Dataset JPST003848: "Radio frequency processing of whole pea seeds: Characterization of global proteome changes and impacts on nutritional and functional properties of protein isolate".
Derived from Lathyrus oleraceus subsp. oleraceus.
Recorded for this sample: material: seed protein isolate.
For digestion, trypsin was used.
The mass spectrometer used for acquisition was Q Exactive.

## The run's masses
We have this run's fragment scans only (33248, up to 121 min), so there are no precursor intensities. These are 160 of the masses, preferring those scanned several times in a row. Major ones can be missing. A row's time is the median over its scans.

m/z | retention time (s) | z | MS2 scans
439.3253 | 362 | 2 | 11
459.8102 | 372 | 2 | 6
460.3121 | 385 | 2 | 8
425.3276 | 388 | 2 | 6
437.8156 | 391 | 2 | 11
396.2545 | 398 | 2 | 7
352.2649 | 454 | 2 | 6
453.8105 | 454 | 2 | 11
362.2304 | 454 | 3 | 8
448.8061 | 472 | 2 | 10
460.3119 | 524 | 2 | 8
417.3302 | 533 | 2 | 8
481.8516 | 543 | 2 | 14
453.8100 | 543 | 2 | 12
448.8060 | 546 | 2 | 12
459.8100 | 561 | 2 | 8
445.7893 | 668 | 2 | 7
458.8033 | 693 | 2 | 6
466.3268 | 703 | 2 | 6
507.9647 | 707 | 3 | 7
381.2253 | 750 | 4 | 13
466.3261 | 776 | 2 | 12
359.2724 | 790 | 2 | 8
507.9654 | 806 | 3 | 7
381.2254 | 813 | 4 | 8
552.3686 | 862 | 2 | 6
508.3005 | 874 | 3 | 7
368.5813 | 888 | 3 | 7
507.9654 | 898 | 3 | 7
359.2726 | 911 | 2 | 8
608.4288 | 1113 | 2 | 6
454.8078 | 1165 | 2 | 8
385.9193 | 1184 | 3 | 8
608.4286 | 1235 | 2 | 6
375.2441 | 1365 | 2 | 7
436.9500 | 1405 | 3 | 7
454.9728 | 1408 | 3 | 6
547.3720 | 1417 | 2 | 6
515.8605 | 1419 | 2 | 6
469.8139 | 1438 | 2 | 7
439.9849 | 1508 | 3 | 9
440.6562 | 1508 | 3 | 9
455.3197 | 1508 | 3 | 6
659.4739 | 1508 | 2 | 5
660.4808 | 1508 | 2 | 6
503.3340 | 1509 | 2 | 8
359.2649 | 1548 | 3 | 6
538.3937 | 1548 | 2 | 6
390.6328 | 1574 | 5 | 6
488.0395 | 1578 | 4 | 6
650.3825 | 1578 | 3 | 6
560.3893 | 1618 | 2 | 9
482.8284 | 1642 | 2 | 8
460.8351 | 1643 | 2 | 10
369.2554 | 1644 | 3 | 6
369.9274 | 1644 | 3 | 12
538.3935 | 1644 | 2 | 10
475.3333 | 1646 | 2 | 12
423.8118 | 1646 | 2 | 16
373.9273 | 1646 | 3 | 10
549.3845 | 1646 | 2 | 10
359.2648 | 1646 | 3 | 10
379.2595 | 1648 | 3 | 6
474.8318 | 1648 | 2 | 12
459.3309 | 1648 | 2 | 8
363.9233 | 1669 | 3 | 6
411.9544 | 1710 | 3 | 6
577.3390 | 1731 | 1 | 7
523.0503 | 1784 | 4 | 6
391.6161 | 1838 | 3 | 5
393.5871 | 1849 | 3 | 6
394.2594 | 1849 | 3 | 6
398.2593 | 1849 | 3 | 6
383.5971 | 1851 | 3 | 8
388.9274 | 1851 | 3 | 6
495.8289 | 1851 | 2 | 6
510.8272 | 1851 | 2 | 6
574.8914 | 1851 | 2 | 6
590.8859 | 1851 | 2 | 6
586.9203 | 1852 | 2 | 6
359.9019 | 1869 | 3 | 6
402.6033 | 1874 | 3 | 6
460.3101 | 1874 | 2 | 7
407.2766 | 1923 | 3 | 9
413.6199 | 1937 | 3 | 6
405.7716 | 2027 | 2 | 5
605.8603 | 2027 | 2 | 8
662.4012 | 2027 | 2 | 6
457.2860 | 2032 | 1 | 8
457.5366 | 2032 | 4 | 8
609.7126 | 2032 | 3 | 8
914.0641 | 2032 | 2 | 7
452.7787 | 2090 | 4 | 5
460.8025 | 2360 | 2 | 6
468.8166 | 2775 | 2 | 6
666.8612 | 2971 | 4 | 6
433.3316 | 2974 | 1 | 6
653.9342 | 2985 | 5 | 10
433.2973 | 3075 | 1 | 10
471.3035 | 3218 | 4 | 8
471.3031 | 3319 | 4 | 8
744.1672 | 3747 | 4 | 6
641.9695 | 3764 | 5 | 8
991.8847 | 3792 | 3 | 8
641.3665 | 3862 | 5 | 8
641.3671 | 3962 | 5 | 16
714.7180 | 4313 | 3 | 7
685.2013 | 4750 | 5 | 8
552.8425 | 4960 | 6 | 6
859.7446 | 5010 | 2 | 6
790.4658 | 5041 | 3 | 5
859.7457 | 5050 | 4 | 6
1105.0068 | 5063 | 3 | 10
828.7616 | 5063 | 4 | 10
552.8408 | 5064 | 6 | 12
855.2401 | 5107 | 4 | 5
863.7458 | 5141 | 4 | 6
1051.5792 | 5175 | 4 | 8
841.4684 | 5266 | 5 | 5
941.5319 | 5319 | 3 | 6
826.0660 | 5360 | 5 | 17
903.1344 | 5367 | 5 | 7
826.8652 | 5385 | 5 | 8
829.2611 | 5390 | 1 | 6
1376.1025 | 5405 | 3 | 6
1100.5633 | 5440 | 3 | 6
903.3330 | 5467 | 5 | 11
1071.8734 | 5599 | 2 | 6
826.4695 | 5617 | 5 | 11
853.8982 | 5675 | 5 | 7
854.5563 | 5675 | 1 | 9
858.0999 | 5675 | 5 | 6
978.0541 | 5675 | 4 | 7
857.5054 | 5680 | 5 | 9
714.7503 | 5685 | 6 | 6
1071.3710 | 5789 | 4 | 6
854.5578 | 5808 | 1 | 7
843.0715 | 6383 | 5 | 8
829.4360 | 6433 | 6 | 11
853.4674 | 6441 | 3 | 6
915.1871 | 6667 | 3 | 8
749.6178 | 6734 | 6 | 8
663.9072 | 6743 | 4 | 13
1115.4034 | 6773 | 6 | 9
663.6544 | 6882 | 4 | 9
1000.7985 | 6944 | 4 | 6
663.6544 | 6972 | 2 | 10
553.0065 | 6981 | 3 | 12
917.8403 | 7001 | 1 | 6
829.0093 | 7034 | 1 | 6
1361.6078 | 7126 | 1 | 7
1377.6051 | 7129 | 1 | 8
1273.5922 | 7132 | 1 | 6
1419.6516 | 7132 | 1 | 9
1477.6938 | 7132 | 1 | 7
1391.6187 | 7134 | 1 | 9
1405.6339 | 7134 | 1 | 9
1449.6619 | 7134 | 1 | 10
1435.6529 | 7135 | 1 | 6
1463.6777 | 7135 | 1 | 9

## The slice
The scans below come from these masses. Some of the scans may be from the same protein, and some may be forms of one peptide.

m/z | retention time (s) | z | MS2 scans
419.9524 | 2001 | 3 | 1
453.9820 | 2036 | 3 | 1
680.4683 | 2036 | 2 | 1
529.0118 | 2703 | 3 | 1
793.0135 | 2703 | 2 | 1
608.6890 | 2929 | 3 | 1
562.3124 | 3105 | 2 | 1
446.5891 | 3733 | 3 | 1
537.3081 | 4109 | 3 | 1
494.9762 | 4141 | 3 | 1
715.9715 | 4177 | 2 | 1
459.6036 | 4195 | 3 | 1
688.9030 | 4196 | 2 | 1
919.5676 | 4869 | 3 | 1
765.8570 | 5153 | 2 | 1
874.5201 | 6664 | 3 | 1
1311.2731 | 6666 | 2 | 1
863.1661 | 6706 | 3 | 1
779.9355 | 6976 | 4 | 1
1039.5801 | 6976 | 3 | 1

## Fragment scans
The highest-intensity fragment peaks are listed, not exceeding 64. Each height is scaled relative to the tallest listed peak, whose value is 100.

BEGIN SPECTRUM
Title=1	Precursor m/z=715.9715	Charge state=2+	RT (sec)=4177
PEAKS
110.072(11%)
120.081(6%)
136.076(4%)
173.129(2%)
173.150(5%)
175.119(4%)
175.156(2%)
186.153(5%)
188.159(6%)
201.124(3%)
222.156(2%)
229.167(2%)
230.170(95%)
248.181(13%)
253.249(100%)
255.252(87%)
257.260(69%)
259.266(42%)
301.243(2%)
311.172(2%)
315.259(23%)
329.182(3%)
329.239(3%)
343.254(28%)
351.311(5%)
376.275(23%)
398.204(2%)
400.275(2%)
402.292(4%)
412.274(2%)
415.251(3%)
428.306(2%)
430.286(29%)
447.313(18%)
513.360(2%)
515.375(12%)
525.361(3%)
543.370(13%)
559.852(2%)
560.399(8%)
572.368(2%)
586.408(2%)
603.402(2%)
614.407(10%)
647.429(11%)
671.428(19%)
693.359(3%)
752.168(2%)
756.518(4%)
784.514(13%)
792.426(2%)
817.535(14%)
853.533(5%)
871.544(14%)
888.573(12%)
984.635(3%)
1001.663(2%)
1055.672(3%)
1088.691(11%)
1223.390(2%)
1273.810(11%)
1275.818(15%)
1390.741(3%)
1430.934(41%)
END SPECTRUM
Peptide: [+229.1629]-ISLAGLSLAK[+229.1629], probability 0.99
Marked peaks: [(376.275, "y1"), (447.313, "y2"), (560.399, "y3"), (647.429, "y4"), (817.535, "y6"), (888.573, "y7"), (1001.663, "y8"), (1088.691, "y9"), (343.254, "b1"), (430.286, "b2"), (543.370, "b3"), (614.407, "b4"), (671.428, "b5"), (784.514, "b6"), (871.544, "b7"), (984.635, "b8"), (1055.672, "b9"), (412.274, "b2-H2O"), (525.361, "b3-H2O"), (853.533, "b7-H2O"), (315.259, "a1"), (402.292, "a2"), (515.375, "a3"), (756.518, "a6"), (1430.934, "parent"), (329.182, "internal SLAG"), (230.170, "intact tag")]

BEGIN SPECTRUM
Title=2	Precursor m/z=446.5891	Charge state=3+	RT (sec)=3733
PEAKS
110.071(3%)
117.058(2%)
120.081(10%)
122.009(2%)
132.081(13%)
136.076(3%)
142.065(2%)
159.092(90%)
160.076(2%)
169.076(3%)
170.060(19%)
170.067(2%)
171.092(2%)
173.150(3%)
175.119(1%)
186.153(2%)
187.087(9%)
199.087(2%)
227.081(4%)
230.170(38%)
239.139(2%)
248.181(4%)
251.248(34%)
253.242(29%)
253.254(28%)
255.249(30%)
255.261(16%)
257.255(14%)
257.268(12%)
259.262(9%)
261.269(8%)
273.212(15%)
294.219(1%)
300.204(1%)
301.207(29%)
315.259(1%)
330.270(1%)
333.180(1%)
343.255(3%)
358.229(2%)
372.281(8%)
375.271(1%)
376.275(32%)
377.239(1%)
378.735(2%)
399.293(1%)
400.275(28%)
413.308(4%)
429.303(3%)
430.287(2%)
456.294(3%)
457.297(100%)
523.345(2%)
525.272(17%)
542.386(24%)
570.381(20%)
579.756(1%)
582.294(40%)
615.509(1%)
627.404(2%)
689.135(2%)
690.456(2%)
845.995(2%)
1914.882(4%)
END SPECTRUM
Peptide: [+229.1629]-AVGIWGC[+45.9877]K[+229.1629], probability 0.90
Marked peaks: [(376.275, "y1"), (525.272, "y2"), (582.294, "y3"), (301.207, "b1"), (400.275, "b2"), (457.297, "b3"), (570.381, "b4"), (273.212, "a1"), (372.281, "a2"), (429.303, "a3"), (542.386, "a4"), (159.092, "imm. W"), (230.170, "intact tag")]

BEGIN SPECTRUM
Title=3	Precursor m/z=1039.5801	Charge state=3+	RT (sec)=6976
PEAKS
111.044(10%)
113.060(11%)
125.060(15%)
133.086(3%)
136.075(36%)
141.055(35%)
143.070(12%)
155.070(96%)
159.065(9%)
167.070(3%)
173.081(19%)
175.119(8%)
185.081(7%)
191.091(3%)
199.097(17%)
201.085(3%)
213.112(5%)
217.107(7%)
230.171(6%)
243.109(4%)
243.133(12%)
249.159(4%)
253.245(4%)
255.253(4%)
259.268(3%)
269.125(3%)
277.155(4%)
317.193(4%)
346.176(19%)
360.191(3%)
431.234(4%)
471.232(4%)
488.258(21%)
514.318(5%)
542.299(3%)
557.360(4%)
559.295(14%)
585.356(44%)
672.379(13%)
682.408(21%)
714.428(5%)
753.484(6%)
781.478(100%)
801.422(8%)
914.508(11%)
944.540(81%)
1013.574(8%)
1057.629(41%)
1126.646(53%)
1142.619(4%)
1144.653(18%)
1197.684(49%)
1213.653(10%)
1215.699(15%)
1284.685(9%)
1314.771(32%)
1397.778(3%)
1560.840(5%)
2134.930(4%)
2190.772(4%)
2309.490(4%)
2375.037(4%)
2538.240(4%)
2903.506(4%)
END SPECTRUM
Peptide: [+229.1629]-VGAGAPVYLSAVLEYLAAEVLELAGNAAR, probability 0.99
Marked peaks: [(175.119, "y1"), (317.193, "y3"), (431.234, "y4"), (488.258, "y5"), (559.295, "y6"), (672.379, "y7"), (801.422, "y8"), (914.508, "y9"), (1013.574, "y10"), (1142.619, "y11"), (1213.653, "y12"), (1284.685, "y13"), (1397.778, "y14"), (1560.840, "y15"), (514.318, "b4"), (585.356, "b5"), (682.408, "b6"), (781.478, "b7"), (944.540, "b8"), (1057.629, "b9"), (1144.653, "b10"), (1215.699, "b11"), (1314.771, "b12"), (471.232, "y5-NH3"), (1126.646, "b10-H2O"), (1197.684, "b11-H2O"), (557.360, "a5"), (753.484, "a7"), (243.109, "internal AGN"), (243.133, "internal LE"), (249.159, "internal YL-CO"), (277.155, "internal YL"), (360.191, "internal PVY"), (136.075, "imm. Y"), (230.171, "intact tag")]

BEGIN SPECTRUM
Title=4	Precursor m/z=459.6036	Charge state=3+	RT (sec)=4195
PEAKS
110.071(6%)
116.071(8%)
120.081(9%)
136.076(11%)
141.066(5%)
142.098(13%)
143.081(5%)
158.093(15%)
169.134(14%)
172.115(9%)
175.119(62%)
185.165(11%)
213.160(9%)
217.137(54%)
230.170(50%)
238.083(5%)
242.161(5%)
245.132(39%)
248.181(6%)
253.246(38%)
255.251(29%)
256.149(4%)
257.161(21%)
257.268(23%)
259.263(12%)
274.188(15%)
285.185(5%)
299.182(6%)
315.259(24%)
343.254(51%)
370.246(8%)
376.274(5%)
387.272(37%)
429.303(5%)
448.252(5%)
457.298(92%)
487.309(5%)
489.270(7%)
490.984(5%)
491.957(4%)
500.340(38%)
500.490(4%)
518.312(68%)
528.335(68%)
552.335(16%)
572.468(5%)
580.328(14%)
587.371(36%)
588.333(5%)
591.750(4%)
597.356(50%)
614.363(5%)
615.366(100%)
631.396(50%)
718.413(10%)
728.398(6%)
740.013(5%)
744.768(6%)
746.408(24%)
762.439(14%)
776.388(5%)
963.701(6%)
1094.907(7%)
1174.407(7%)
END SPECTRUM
Peptide: [+229.1629]-INASMLMLVR, probability 0.99
Marked peaks: [(175.119, "y1"), (274.188, "y2"), (387.272, "y3"), (518.312, "y4"), (631.396, "y5"), (762.439, "y6"), (343.254, "b1"), (457.298, "b2"), (528.335, "b3"), (615.366, "b4"), (746.408, "b5"), (158.093, "y1-NH3"), (257.161, "y2-NH3"), (370.246, "y3-NH3"), (597.356, "b4-H2O"), (728.398, "b5-H2O"), (315.259, "a1"), (429.303, "a2"), (500.340, "a3"), (587.371, "a4"), (718.413, "a5"), (185.165, "internal LV-CO"), (213.160, "internal LV"), (217.137, "internal ML-CO"), (245.132, "internal ML"), (230.170, "intact tag")]

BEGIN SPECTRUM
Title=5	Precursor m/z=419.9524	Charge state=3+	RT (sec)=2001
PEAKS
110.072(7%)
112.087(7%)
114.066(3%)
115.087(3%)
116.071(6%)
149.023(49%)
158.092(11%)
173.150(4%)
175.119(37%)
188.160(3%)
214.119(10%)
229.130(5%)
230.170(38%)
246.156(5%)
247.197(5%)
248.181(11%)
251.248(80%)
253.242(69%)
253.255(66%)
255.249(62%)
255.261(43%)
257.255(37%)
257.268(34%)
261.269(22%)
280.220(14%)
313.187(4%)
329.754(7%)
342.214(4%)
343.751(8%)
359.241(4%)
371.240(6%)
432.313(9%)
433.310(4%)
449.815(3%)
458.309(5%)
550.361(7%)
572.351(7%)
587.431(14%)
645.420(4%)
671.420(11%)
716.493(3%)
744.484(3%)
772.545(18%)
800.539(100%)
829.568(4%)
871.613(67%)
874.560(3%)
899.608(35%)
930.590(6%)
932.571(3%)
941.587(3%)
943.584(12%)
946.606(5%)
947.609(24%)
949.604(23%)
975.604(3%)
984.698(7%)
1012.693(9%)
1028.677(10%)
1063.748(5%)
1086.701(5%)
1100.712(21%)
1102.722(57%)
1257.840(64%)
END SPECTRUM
Peptide: [+229.1629]-K[+229.1629]VNVLAR, probability 0.99
Marked peaks: [(175.119, "y1"), (246.156, "y2"), (359.241, "y3"), (458.309, "y4"), (572.351, "y5"), (671.420, "y6"), (587.431, "b1"), (343.751, "b2^2"), (800.539, "b3"), (899.608, "b4"), (1012.693, "b5"), (158.092, "y1-NH3"), (229.130, "y2-NH3"), (342.214, "y3-NH3"), (772.545, "a3"), (871.613, "a4"), (984.698, "a5"), (1257.840, "parent"), (313.187, "internal VNV"), (112.087, "imm. R-NH3"), (230.170, "intact tag")]

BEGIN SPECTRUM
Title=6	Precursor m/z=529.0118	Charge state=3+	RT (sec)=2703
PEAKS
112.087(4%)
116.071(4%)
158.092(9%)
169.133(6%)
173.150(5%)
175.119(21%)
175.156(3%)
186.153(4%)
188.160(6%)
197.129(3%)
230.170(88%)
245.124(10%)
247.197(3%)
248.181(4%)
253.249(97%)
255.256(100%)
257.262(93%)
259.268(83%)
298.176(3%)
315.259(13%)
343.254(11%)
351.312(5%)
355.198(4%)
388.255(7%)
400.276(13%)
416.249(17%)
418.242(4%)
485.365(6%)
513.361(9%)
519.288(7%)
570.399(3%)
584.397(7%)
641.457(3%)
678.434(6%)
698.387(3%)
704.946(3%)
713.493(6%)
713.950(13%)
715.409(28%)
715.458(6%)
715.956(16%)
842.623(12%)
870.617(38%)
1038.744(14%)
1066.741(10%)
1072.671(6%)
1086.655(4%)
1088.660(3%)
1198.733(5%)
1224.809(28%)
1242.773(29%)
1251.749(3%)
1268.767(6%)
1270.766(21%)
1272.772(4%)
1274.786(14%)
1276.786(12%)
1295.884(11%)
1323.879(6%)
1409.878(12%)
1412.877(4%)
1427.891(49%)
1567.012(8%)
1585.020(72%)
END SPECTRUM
Peptide: [+229.1629]-LGLK[+229.1629]PVTGVSR, probability 0.99
Marked peaks: [(175.119, "y1"), (418.242, "y4"), (519.288, "y5"), (715.409, "y7"), (1072.671, "y8"), (1242.773, "y10"), (343.254, "b1"), (400.276, "b2"), (513.361, "b3"), (870.617, "b4"), (1066.741, "b6"), (584.397, "b7^2"), (1224.809, "b8"), (1323.879, "b9"), (158.092, "y1-NH3"), (245.124, "y2-NH3"), (698.387, "y7-NH3"), (315.259, "a1"), (485.365, "a3"), (842.623, "a4"), (1038.744, "a6"), (1295.884, "a9"), (1585.020, "parent"), (298.176, "internal PVT"), (355.198, "internal PVTG"), (112.087, "imm. R-NH3"), (230.170, "intact tag")]

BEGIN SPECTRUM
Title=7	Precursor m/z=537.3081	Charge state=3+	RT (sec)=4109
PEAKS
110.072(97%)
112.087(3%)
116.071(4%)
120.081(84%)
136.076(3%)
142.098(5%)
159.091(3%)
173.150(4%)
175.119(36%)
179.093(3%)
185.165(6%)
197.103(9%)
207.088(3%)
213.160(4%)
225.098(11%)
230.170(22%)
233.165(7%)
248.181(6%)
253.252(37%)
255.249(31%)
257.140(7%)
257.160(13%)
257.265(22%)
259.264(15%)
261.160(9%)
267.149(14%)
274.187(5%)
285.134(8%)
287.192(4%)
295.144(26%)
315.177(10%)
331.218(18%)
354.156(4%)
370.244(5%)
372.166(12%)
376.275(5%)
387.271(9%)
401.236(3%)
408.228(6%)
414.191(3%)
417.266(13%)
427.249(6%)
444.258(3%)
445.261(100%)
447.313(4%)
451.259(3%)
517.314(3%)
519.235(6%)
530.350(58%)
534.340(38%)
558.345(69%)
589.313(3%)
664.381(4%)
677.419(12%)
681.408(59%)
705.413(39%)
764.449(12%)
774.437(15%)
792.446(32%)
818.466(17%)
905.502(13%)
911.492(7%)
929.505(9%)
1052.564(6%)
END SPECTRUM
Peptide: [+229.1629]-TNIFSHFFLVR, probability 0.75
Marked peaks: [(175.119, "y1"), (274.187, "y2"), (387.271, "y3"), (534.340, "y4"), (681.408, "y5"), (818.466, "y6"), (905.502, "y7"), (1052.564, "y8"), (331.218, "b1"), (445.261, "b2"), (558.345, "b3"), (705.413, "b4"), (792.446, "b5"), (929.505, "b6"), (257.160, "y2-NH3"), (370.244, "y3-NH3"), (517.314, "y4-NH3"), (664.381, "y5-NH3"), (427.249, "b2-H2O"), (774.437, "b5-H2O"), (911.492, "b6-H2O"), (417.266, "a2"), (530.350, "a3"), (677.419, "a4"), (764.449, "a5"), (185.165, "internal LV-CO"), (197.103, "internal SH-CO"), (207.088, "internal SH-H2O"), (213.160, "internal LV"), (225.098, "internal SH"), (233.165, "internal IF-CO"), (257.140, "internal HF-CO"), (261.160, "internal IF"), (267.149, "internal FF-CO"), (285.134, "internal HF"), (295.144, "internal FF"), (354.156, "internal FSH-H2O"), (372.166, "internal FSH"), (408.228, "internal FFL"), (519.235, "internal FSHF"), (110.072, "imm. H"), (112.087, "imm. R-NH3"), (120.081, "imm. F"), (230.170, "intact tag")]

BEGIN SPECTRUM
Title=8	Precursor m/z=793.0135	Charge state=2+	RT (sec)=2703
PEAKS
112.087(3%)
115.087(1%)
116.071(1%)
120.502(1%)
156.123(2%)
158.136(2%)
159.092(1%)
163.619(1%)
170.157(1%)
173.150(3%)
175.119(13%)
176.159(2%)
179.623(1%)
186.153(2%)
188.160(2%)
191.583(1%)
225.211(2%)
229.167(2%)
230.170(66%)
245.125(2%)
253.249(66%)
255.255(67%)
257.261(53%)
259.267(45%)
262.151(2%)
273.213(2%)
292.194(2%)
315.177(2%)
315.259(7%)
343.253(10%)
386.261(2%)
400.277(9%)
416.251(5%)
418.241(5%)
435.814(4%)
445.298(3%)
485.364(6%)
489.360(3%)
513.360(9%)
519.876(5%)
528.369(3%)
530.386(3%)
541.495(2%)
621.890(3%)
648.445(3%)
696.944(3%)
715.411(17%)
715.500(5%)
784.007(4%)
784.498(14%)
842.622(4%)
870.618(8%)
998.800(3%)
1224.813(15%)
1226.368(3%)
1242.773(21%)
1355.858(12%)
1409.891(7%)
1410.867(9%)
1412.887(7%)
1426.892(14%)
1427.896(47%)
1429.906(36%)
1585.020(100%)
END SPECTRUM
Same neutral mass as scan 6, in a different charge state and at about the same time. The peaks in common include that scan's b2, b3, b4, b8, y1, y4, y7 and y10.
Peptide: [+229.1629]-LGLK[+229.1629]PVTGVSR, probability 0.99
Marked peaks: [(175.119, "y1"), (262.151, "y2"), (418.241, "y4"), (715.411, "y7"), (1242.773, "y10"), (621.890, "y10^2"), (343.253, "b1"), (400.277, "b2"), (513.360, "b3"), (870.618, "b4"), (1224.813, "b8"), (245.125, "y2-NH3"), (315.259, "a1"), (485.364, "a3"), (842.622, "a4"), (784.007, "parent-H2O^2"), (784.498, "parent-NH3^2"), (1585.020, "parent"), (112.087, "imm. R-NH3"), (230.170, "intact tag")]

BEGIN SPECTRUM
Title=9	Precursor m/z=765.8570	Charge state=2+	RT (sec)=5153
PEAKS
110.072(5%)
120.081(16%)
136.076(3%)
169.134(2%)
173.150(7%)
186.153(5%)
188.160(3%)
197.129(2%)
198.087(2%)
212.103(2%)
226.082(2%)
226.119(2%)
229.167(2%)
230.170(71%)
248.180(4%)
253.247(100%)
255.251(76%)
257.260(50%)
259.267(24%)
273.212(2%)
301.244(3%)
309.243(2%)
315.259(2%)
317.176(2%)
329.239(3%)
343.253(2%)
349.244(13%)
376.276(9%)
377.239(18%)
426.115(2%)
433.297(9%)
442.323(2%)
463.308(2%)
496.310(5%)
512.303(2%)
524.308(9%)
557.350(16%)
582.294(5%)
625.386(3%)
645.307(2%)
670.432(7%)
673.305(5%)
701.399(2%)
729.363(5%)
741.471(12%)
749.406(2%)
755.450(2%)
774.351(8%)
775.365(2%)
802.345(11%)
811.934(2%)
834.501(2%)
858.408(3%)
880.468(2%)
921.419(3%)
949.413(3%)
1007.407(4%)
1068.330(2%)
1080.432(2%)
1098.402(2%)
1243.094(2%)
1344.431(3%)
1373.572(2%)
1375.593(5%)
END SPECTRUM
Peptide: [+229.1629]-FFC[+45.9877]EFC[+45.9877]GK[+229.1629], probability 0.90
Marked peaks: [(376.276, "y1"), (433.297, "y2"), (582.294, "y3"), (729.363, "y4"), (858.408, "y5"), (1007.407, "y6"), (377.239, "b1"), (524.308, "b2"), (673.305, "b3"), (802.345, "b4"), (949.413, "b5"), (349.244, "a1"), (496.310, "a2"), (645.307, "a3"), (774.351, "a4"), (921.419, "a5"), (426.115, "internal FC[+45.9877]E"), (120.081, "imm. F"), (230.170, "intact tag")]

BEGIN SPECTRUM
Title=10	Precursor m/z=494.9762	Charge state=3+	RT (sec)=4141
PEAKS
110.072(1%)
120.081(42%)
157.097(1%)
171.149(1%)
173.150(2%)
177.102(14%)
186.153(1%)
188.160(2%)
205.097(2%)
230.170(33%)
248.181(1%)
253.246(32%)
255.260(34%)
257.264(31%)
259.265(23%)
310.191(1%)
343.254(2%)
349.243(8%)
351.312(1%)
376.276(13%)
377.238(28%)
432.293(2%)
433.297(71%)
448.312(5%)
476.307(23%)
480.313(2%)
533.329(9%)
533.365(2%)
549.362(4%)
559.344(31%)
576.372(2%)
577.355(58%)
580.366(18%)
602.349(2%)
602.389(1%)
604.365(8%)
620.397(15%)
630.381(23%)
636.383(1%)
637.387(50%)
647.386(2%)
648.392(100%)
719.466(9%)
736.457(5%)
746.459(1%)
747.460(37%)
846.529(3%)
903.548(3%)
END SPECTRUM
Peptide: [+229.1629]-FVTAVVGFGK[+229.1629], probability 0.99
Marked peaks: [(376.276, "y1"), (433.297, "y2"), (580.366, "y3"), (637.387, "y4"), (736.457, "y5"), (377.238, "b1"), (476.307, "b2"), (577.355, "b3"), (648.392, "b4"), (747.460, "b5"), (846.529, "b6"), (903.548, "b7"), (559.344, "b3-H2O"), (630.381, "b4-H2O"), (349.243, "a1"), (448.312, "a2"), (549.362, "a3"), (620.397, "a4"), (719.466, "a5"), (157.097, "internal VG"), (177.102, "internal GF-CO"), (205.097, "internal GF"), (120.081, "imm. F"), (230.170, "intact tag")]

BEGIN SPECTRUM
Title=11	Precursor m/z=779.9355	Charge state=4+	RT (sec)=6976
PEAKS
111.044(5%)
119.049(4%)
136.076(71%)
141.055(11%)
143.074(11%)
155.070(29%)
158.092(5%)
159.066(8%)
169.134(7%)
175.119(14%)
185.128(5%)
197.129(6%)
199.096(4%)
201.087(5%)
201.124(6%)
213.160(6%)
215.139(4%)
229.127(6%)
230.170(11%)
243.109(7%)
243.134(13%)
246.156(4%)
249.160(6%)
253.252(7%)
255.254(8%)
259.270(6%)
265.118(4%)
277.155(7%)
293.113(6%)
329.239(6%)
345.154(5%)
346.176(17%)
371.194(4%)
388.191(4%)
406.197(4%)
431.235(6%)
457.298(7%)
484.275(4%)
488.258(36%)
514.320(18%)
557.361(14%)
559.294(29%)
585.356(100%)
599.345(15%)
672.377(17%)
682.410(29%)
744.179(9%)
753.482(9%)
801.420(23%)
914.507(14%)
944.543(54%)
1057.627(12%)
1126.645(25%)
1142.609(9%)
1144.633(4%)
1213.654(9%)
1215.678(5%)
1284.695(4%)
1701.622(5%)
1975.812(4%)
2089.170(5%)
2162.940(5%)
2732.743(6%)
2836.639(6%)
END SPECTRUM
Same neutral mass as scan 3, at another charge and at about the same time. Shared peaks include that scan's y5, y6, y7, y8, y9, y11, y12 and y13.
Peptide: [+229.1629]-VGAGAPVYLSAVLEYLAAEVLELAGNAAR, probability 0.99
Marked peaks: [(175.119, "y1"), (246.156, "y2"), (431.235, "y4"), (488.258, "y5"), (559.294, "y6"), (672.377, "y7"), (801.420, "y8"), (914.507, "y9"), (1142.609, "y11"), (1213.654, "y12"), (1284.695, "y13"), (329.239, "b1"), (457.298, "b3"), (514.320, "b4"), (585.356, "b5"), (682.410, "b6"), (944.543, "b8"), (1057.627, "b9"), (158.092, "y1-NH3"), (229.127, "y2-NH3"), (1126.645, "b10-H2O"), (557.361, "a5"), (169.134, "internal PV-CO"), (185.128, "internal LA"), (197.129, "internal PV"), (201.087, "internal AE"), (201.124, "internal LS"), (213.160, "internal VL"), (215.139, "internal LE-CO"), (243.109, "internal AGN"), (243.134, "internal LE"), (249.160, "internal YL-CO"), (265.118, "internal EY-CO"), (277.155, "internal YL"), (293.113, "internal EY"), (371.194, "internal AAEV"), (406.197, "internal LEY"), (136.076, "imm. Y"), (230.170, "intact tag")]

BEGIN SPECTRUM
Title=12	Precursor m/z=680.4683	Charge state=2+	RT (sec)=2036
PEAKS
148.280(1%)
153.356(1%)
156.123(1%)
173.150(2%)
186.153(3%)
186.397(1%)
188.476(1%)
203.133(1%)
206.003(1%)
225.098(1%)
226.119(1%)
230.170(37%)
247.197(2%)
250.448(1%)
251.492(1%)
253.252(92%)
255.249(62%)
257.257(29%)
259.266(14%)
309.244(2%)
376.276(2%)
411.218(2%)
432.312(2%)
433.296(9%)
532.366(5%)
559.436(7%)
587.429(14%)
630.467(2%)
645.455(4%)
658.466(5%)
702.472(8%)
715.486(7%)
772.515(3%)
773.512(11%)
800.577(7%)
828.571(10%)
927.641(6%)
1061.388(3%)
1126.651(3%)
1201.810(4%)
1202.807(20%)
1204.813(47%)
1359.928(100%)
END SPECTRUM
Peptide: [+229.1629]-K[+229.1629]AGIVGK[+229.1629], probability 0.99
Marked peaks: [(376.276, "y1"), (433.296, "y2"), (532.366, "y3"), (645.455, "y4"), (702.472, "y5"), (773.512, "y6"), (587.429, "b1"), (658.466, "b2"), (715.486, "b3"), (828.571, "b4"), (927.641, "b5"), (559.436, "a1"), (630.467, "a2"), (800.577, "a4"), (1359.928, "parent"), (230.170, "intact tag")]

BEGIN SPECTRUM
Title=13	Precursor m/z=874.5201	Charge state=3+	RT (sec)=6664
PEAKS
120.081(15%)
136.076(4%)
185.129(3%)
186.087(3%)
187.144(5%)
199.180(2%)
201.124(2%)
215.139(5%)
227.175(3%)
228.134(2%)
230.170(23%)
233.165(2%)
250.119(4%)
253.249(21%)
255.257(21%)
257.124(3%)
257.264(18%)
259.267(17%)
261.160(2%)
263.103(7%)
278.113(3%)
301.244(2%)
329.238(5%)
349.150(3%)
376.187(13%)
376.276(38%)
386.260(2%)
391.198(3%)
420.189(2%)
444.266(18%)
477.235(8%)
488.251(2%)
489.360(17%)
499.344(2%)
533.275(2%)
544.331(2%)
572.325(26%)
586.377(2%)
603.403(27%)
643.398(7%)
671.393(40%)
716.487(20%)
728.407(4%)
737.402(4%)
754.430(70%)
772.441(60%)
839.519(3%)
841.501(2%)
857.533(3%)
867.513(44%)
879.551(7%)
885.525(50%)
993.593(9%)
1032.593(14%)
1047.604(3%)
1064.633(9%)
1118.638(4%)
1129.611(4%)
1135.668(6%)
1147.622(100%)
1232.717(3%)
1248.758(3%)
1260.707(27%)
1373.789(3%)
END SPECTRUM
Peptide: [+229.1629]-VDQVTLFDLILAANYLNIK[+229.1629], probability 0.99
Marked peaks: [(376.276, "y1"), (489.360, "y2"), (603.403, "y3"), (716.487, "y4"), (879.551, "y5"), (993.593, "y6"), (1064.633, "y7"), (1135.668, "y8"), (1248.758, "y9"), (329.238, "b1"), (444.266, "b2"), (572.325, "b3"), (671.393, "b4"), (772.441, "b5"), (885.525, "b6"), (1032.593, "b7"), (1147.622, "b8"), (1260.707, "b9"), (1373.789, "b10"), (586.377, "y3-NH3"), (1047.604, "y7-NH3"), (1118.638, "y8-NH3"), (754.430, "b5-H2O"), (867.513, "b6-H2O"), (1129.611, "b8-H2O"), (301.244, "a1"), (544.331, "a3"), (643.398, "a4"), (857.533, "a6"), (1232.717, "a9"), (185.129, "internal LA"), (186.087, "internal AN"), (187.144, "internal TL-CO"), (199.180, "internal LI-CO"), (201.124, "internal VT"), (215.139, "internal TL"), (227.175, "internal LI"), (228.134, "internal QV"), (233.165, "internal LF-CO"), (250.119, "internal NY-CO"), (257.124, "internal AAN"), (261.160, "internal LF"), (263.103, "internal FD"), (278.113, "internal NY"), (349.150, "internal ANY"), (376.187, "internal LFD"), (391.198, "internal NYL"), (420.189, "internal AANY"), (477.235, "internal TLFD"), (120.081, "imm. F"), (136.076, "imm. Y"), (230.170, "intact tag")]

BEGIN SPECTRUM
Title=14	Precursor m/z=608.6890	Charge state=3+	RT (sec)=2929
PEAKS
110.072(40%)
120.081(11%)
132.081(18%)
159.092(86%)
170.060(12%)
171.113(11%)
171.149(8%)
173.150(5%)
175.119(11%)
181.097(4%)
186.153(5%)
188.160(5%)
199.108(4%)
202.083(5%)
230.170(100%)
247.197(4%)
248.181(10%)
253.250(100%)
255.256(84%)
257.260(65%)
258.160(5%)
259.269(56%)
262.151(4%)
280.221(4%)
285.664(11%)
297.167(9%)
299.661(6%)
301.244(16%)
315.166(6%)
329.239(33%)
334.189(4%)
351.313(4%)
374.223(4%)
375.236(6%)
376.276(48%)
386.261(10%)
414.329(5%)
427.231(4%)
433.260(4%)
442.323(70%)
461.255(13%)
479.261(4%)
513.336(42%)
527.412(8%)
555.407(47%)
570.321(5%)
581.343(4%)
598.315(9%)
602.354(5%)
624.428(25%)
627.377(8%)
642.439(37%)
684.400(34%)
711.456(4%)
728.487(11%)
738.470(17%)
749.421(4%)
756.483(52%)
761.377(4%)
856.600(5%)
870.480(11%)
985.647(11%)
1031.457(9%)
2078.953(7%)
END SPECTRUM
Peptide: [+229.1629]-VLISNPTWGNHK[+229.1629], probability 0.99
Marked peaks: [(376.276, "y1"), (513.336, "y2"), (627.377, "y3"), (684.400, "y4"), (870.480, "y5"), (329.239, "b1"), (442.323, "b2"), (555.407, "b3"), (642.439, "b4"), (756.483, "b5"), (334.189, "y4-NH3^2"), (427.231, "y5-NH3^2"), (624.428, "b4-H2O"), (738.470, "b5-H2O"), (301.244, "a1"), (414.329, "a2"), (527.412, "a3"), (728.487, "a5"), (171.113, "internal PT-CO"), (181.097, "internal PT-H2O"), (199.108, "internal PT"), (202.083, "internal SN"), (315.166, "internal ISN"), (110.072, "imm. H"), (159.092, "imm. W"), (230.170, "intact tag")]

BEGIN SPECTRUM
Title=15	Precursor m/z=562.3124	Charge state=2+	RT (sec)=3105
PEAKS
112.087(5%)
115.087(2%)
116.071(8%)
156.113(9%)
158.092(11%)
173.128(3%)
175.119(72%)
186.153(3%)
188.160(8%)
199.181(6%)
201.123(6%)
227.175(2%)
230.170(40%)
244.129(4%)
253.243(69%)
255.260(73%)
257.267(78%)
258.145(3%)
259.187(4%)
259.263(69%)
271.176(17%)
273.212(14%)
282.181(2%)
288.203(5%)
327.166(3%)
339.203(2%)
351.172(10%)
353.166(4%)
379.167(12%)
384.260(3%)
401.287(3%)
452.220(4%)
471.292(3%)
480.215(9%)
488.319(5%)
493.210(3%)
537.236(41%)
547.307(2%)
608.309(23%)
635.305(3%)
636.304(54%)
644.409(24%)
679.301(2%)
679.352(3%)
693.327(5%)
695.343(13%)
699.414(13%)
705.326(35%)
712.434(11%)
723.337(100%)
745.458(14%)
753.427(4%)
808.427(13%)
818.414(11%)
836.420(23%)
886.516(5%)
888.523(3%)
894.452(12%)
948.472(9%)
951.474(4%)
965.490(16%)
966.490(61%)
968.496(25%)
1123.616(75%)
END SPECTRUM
Peptide: [+229.1629]-C[+45.9877]TRSLLR, probability 0.90
Marked peaks: [(175.119, "y1"), (288.203, "y2"), (401.287, "y3"), (488.319, "y4"), (379.167, "b1"), (480.215, "b2"), (158.092, "y1-NH3"), (271.176, "y2-NH3"), (384.260, "y3-NH3"), (471.292, "y4-NH3"), (818.414, "b5-H2O"), (351.172, "a1"), (452.220, "a2"), (112.087, "imm. R-NH3"), (230.170, "intact tag")]

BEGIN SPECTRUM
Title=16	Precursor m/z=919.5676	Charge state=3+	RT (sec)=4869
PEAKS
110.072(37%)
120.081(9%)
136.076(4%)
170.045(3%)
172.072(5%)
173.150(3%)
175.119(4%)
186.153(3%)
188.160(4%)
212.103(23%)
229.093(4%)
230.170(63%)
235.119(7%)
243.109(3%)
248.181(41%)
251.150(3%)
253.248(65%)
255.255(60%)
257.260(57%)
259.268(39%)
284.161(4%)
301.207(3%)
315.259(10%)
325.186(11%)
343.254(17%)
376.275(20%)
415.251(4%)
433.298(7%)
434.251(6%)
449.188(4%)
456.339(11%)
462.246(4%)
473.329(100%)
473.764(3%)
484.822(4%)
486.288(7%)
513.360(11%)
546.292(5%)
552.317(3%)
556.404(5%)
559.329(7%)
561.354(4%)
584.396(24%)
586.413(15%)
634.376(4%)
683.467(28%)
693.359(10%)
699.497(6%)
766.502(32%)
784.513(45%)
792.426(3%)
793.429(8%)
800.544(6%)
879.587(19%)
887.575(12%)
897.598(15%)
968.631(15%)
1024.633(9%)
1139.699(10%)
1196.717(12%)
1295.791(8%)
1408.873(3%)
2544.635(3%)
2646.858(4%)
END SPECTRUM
Peptide: [+229.1629]-LLGAVTIANGGVLPNIHSTLLPK[+229.1629], probability 0.99
Marked peaks: [(376.275, "y1"), (473.329, "y2"), (586.413, "y3"), (699.497, "y4"), (800.544, "y5"), (887.575, "y6"), (1024.633, "y7"), (343.254, "b1"), (456.339, "b2"), (513.360, "b3"), (584.396, "b4"), (683.467, "b5"), (784.513, "b6"), (897.598, "b7"), (968.631, "b8"), (1139.699, "b10"), (1196.717, "b11"), (1295.791, "b12"), (1408.873, "b13"), (766.502, "b6-H2O"), (879.587, "b7-H2O"), (315.259, "a1"), (556.404, "a4"), (172.072, "internal NG"), (212.103, "internal PN"), (229.093, "internal NGG"), (243.109, "internal ANG"), (251.150, "internal IH"), (325.186, "internal LPN"), (462.246, "internal PNIH"), (110.072, "imm. H"), (230.170, "intact tag")]

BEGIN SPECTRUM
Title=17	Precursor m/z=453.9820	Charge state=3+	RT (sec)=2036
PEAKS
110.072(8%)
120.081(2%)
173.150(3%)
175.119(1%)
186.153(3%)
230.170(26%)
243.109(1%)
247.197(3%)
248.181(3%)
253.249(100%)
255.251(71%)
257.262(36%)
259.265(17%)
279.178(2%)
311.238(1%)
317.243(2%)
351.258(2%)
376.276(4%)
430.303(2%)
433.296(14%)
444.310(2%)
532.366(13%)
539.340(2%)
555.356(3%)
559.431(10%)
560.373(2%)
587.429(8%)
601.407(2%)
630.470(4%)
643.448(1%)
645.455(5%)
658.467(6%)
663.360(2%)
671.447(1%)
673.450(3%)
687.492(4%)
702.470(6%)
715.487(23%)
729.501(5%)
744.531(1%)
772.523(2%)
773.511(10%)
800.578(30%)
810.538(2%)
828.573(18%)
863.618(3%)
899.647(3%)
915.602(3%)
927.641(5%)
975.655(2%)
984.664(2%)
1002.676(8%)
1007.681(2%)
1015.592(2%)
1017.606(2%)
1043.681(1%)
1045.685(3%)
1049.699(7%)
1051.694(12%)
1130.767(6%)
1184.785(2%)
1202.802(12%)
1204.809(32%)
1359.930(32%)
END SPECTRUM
The same neutral mass as scan 12, at another charge and at about the same time. Shared peaks include that scan's b4, b5, y1, y2, y3, y4, y5 and y6.
Peptide: [+229.1629]-K[+229.1629]AGIVGK[+229.1629], probability 0.99
Marked peaks: [(376.276, "y1"), (433.296, "y2"), (532.366, "y3"), (645.455, "y4"), (702.470, "y5"), (773.511, "y6"), (587.429, "b1"), (658.467, "b2"), (715.487, "b3"), (828.573, "b4"), (927.641, "b5"), (984.664, "b6"), (559.431, "a1"), (630.470, "a2"), (687.492, "a3"), (800.578, "a4"), (899.647, "a5"), (1359.930, "parent"), (230.170, "intact tag")]

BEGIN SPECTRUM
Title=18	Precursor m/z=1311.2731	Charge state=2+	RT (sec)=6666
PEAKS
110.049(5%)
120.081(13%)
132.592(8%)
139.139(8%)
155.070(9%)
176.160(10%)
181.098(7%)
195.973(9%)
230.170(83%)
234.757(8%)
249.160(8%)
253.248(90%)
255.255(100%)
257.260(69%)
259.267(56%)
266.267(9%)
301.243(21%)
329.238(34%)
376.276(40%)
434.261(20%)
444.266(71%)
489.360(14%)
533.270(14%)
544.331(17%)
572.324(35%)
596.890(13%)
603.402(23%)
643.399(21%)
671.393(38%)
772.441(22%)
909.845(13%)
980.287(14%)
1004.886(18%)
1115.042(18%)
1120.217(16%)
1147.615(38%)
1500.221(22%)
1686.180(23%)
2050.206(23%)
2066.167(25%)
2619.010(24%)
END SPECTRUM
Same neutral mass as scan 13, at another charge and at about the same time. Shared peaks include that scan's b2, b3, b4, b5, b8, y1, y2 and y3.
Peptide: [+229.1629]-VDQVTLFDLILAANYLNIK[+229.1629], probability 0.99
Marked peaks: [(376.276, "y1"), (489.360, "y2"), (603.402, "y3"), (2050.206, "y16"), (329.238, "b1"), (444.266, "b2"), (572.324, "b3"), (671.393, "b4"), (772.441, "b5"), (1147.615, "b8"), (301.243, "a1"), (544.331, "a3"), (643.399, "a4"), (120.081, "imm. F"), (230.170, "intact tag")]

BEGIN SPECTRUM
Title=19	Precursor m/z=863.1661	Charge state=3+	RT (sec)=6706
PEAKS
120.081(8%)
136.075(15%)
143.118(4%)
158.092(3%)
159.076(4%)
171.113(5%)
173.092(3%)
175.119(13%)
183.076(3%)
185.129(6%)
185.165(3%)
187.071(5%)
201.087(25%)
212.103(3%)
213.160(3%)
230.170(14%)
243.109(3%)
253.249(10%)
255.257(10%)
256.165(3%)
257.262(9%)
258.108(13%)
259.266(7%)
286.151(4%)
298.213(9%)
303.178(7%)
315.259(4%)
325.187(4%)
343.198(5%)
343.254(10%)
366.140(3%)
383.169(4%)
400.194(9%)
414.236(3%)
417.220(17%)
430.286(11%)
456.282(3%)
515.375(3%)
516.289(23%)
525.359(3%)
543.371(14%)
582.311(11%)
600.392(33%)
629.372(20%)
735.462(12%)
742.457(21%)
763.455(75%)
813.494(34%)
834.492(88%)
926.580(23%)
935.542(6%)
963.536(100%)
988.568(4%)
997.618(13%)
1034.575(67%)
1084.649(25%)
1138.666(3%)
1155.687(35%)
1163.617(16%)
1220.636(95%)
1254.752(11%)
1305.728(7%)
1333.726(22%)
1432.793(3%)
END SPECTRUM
Peptide: [+229.1629]-ISIGYAEAEGLVASALALLVNQR, probability 0.99
Marked peaks: [(175.119, "y1"), (303.178, "y2"), (417.220, "y3"), (516.289, "y4"), (629.372, "y5"), (742.457, "y6"), (813.494, "y7"), (926.580, "y8"), (997.618, "y9"), (1084.649, "y10"), (1155.687, "y11"), (1254.752, "y12"), (343.254, "b1"), (430.286, "b2"), (543.371, "b3"), (600.392, "b4"), (763.455, "b5"), (834.492, "b6"), (963.536, "b7"), (1034.575, "b8"), (1163.617, "b9"), (1220.636, "b10"), (1333.726, "b11"), (1432.793, "b12"), (158.092, "y1-NH3"), (286.151, "y2-NH3"), (400.194, "y3-NH3"), (1138.666, "y11-NH3"), (525.359, "b3-H2O"), (315.259, "a1"), (515.375, "a3"), (735.462, "a5"), (935.542, "a7"), (1305.728, "a11"), (143.118, "internal IG-CO"), (159.076, "internal AS"), (171.113, "internal IG"), (173.092, "internal AE-CO"), (183.076, "internal AE-H2O"), (185.129, "internal AL"), (185.165, "internal LV-CO"), (187.071, "internal EG"), (201.087, "internal AE"), (213.160, "internal LV"), (243.109, "internal NQ"), (256.165, "internal ALA"), (258.108, "internal AEG"), (298.213, "internal LAL"), (343.198, "internal ASAL"), (136.075, "imm. Y"), (230.170, "intact tag")]

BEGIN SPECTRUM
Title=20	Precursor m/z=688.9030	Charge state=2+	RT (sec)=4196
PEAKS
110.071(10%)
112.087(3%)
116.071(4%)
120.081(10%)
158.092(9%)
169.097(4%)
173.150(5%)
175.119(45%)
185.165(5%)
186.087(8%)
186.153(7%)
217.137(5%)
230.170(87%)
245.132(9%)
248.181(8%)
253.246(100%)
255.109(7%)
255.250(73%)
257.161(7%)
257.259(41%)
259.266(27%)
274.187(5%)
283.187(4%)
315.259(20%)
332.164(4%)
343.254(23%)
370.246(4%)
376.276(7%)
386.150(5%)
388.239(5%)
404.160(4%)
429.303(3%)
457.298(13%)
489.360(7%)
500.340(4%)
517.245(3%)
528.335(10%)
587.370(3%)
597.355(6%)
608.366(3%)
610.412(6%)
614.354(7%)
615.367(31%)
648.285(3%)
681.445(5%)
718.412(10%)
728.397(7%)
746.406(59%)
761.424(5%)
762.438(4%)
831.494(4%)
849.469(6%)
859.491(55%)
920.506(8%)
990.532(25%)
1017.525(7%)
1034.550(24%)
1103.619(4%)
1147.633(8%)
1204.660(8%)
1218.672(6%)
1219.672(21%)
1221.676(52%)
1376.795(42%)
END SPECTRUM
The same neutral mass as scan 4, in a different charge state and at about the same time. Shared peaks include that scan's b1, b2, b3, b4, b5, y1, y2 and y6.
Peptide: [+229.1629]-INASMLMLVR, probability 0.99
Marked peaks: [(175.119, "y1"), (274.187, "y2"), (762.438, "y6"), (849.469, "y7"), (920.506, "y8"), (1034.550, "y9"), (343.254, "b1"), (457.298, "b2"), (528.335, "b3"), (615.367, "b4"), (746.406, "b5"), (859.491, "b6"), (990.532, "b7"), (1103.619, "b8"), (158.092, "y1-NH3"), (257.161, "y2-NH3"), (370.246, "y3-NH3"), (1017.525, "y9-NH3"), (597.355, "b4-H2O"), (728.397, "b5-H2O"), (315.259, "a1"), (429.303, "a2"), (500.340, "a3"), (587.370, "a4"), (718.412, "a5"), (831.494, "a6"), (1376.795, "parent"), (332.164, "internal SML"), (404.160, "internal NASM"), (112.087, "imm. R-NH3"), (230.170, "intact tag")]

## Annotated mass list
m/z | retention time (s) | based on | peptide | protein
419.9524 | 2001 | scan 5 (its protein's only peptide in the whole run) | [+229.1629]-K[+229.1629]VNVLAR | tyrosine--tRNA ligase (A0A9D4W5Z1) (rests on one peptide)
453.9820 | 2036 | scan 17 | [+229.1629]-K[+229.1629]AGIVGK[+229.1629] | 60S ribosomal protein L37A (A0A9D5ASG9)
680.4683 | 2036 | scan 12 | [+229.1629]-K[+229.1629]AGIVGK[+229.1629] | 60S ribosomal protein L37A (A0A9D5ASG9)
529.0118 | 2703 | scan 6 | [+229.1629]-LGLK[+229.1629]PVTGVSR | NAC-A/B domain-containing protein (A0A9D5AEM8)
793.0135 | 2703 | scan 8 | [+229.1629]-LGLK[+229.1629]PVTGVSR | NAC-A/B domain-containing protein (A0A9D5AEM8)
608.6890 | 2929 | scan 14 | [+229.1629]-VLISNPTWGNHK[+229.1629] | Aspartate aminotransferase (A0A9D4W2A0)
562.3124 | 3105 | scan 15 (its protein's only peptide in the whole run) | [+229.1629]-C[+45.9877]TRSLLR | Regulatory-associated protein of TOR 1 (A0A9D4XYF4) (rests on one peptide)
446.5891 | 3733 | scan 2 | [+229.1629]-AVGIWGC[+45.9877]K[+229.1629] | 60S ribosomal protein L37A (A0A9D5ASG9)
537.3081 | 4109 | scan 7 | [+229.1629]-TNIFSHFFLVR (uncertain) | -
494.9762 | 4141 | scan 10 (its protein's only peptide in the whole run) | [+229.1629]-FVTAVVGFGK[+229.1629] | 40S ribosomal protein S30 (A0A9D4XDT3) (rests on one peptide)
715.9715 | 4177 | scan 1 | [+229.1629]-ISLAGLSLAK[+229.1629] | Aspartate aminotransferase (A0A9D4W2A0)
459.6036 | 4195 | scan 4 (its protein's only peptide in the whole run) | [+229.1629]-INASMLMLVR | NAD-dependent epimerase/dehydratase domain-containing protein (A0A9D4W9Y0) (rests on one peptide)
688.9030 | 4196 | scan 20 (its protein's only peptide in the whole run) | [+229.1629]-INASMLMLVR | NAD-dependent epimerase/dehydratase domain-containing protein (A0A9D4W9Y0) (rests on one peptide)
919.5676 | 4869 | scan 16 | [+229.1629]-LLGAVTIANGGVLPNIHSTLLPK[+229.1629] | Histone H2A (A0A9D4XND0)
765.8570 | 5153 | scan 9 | [+229.1629]-FFC[+45.9877]EFC[+45.9877]GK[+229.1629] | 60S ribosomal protein L37A (A0A9D5ASG9)
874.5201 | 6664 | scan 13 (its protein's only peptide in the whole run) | [+229.1629]-VDQVTLFDLILAANYLNIK[+229.1629] | SKP1-like protein (A0A9D4YI13) (rests on one peptide)
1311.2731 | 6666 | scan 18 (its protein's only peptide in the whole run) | [+229.1629]-VDQVTLFDLILAANYLNIK[+229.1629] | SKP1-like protein (A0A9D4YI13) (rests on one peptide)
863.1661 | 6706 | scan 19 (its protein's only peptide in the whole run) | [+229.1629]-ISIGYAEAEGLVASALALLVNQR | Alpha-mannosidase (A0A9D4XVU4) (rests on one peptide)
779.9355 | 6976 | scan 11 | [+229.1629]-VGAGAPVYLSAVLEYLAAEVLELAGNAAR | Histone H2A (A0A9D4XND0)
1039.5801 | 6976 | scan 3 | [+229.1629]-VGAGAPVYLSAVLEYLAAEVLELAGNAAR | Histone H2A (A0A9D4XND0)

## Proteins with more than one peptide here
- Scans 1 and 14: 2 peptides of Aspartate aminotransferase (KIW84_060753, A0A9D4W2A0). These scans cover residues 177-188 and 431-440 of its 456 residues.
- Scans 2, 9, 12 and 17: 3 peptides of 60S ribosomal protein L37A (KIW84_042347, A0A9D5ASG9). These scans cover residues 30-36, 60-67 and 74-81 of its 115 residues.
- Scans 3, 11 and 16: 2 peptides of Histone H2A (KIW84_030436, A0A9D4XND0). These scans cover residues 46-74 and 99-121 of its 137 residues.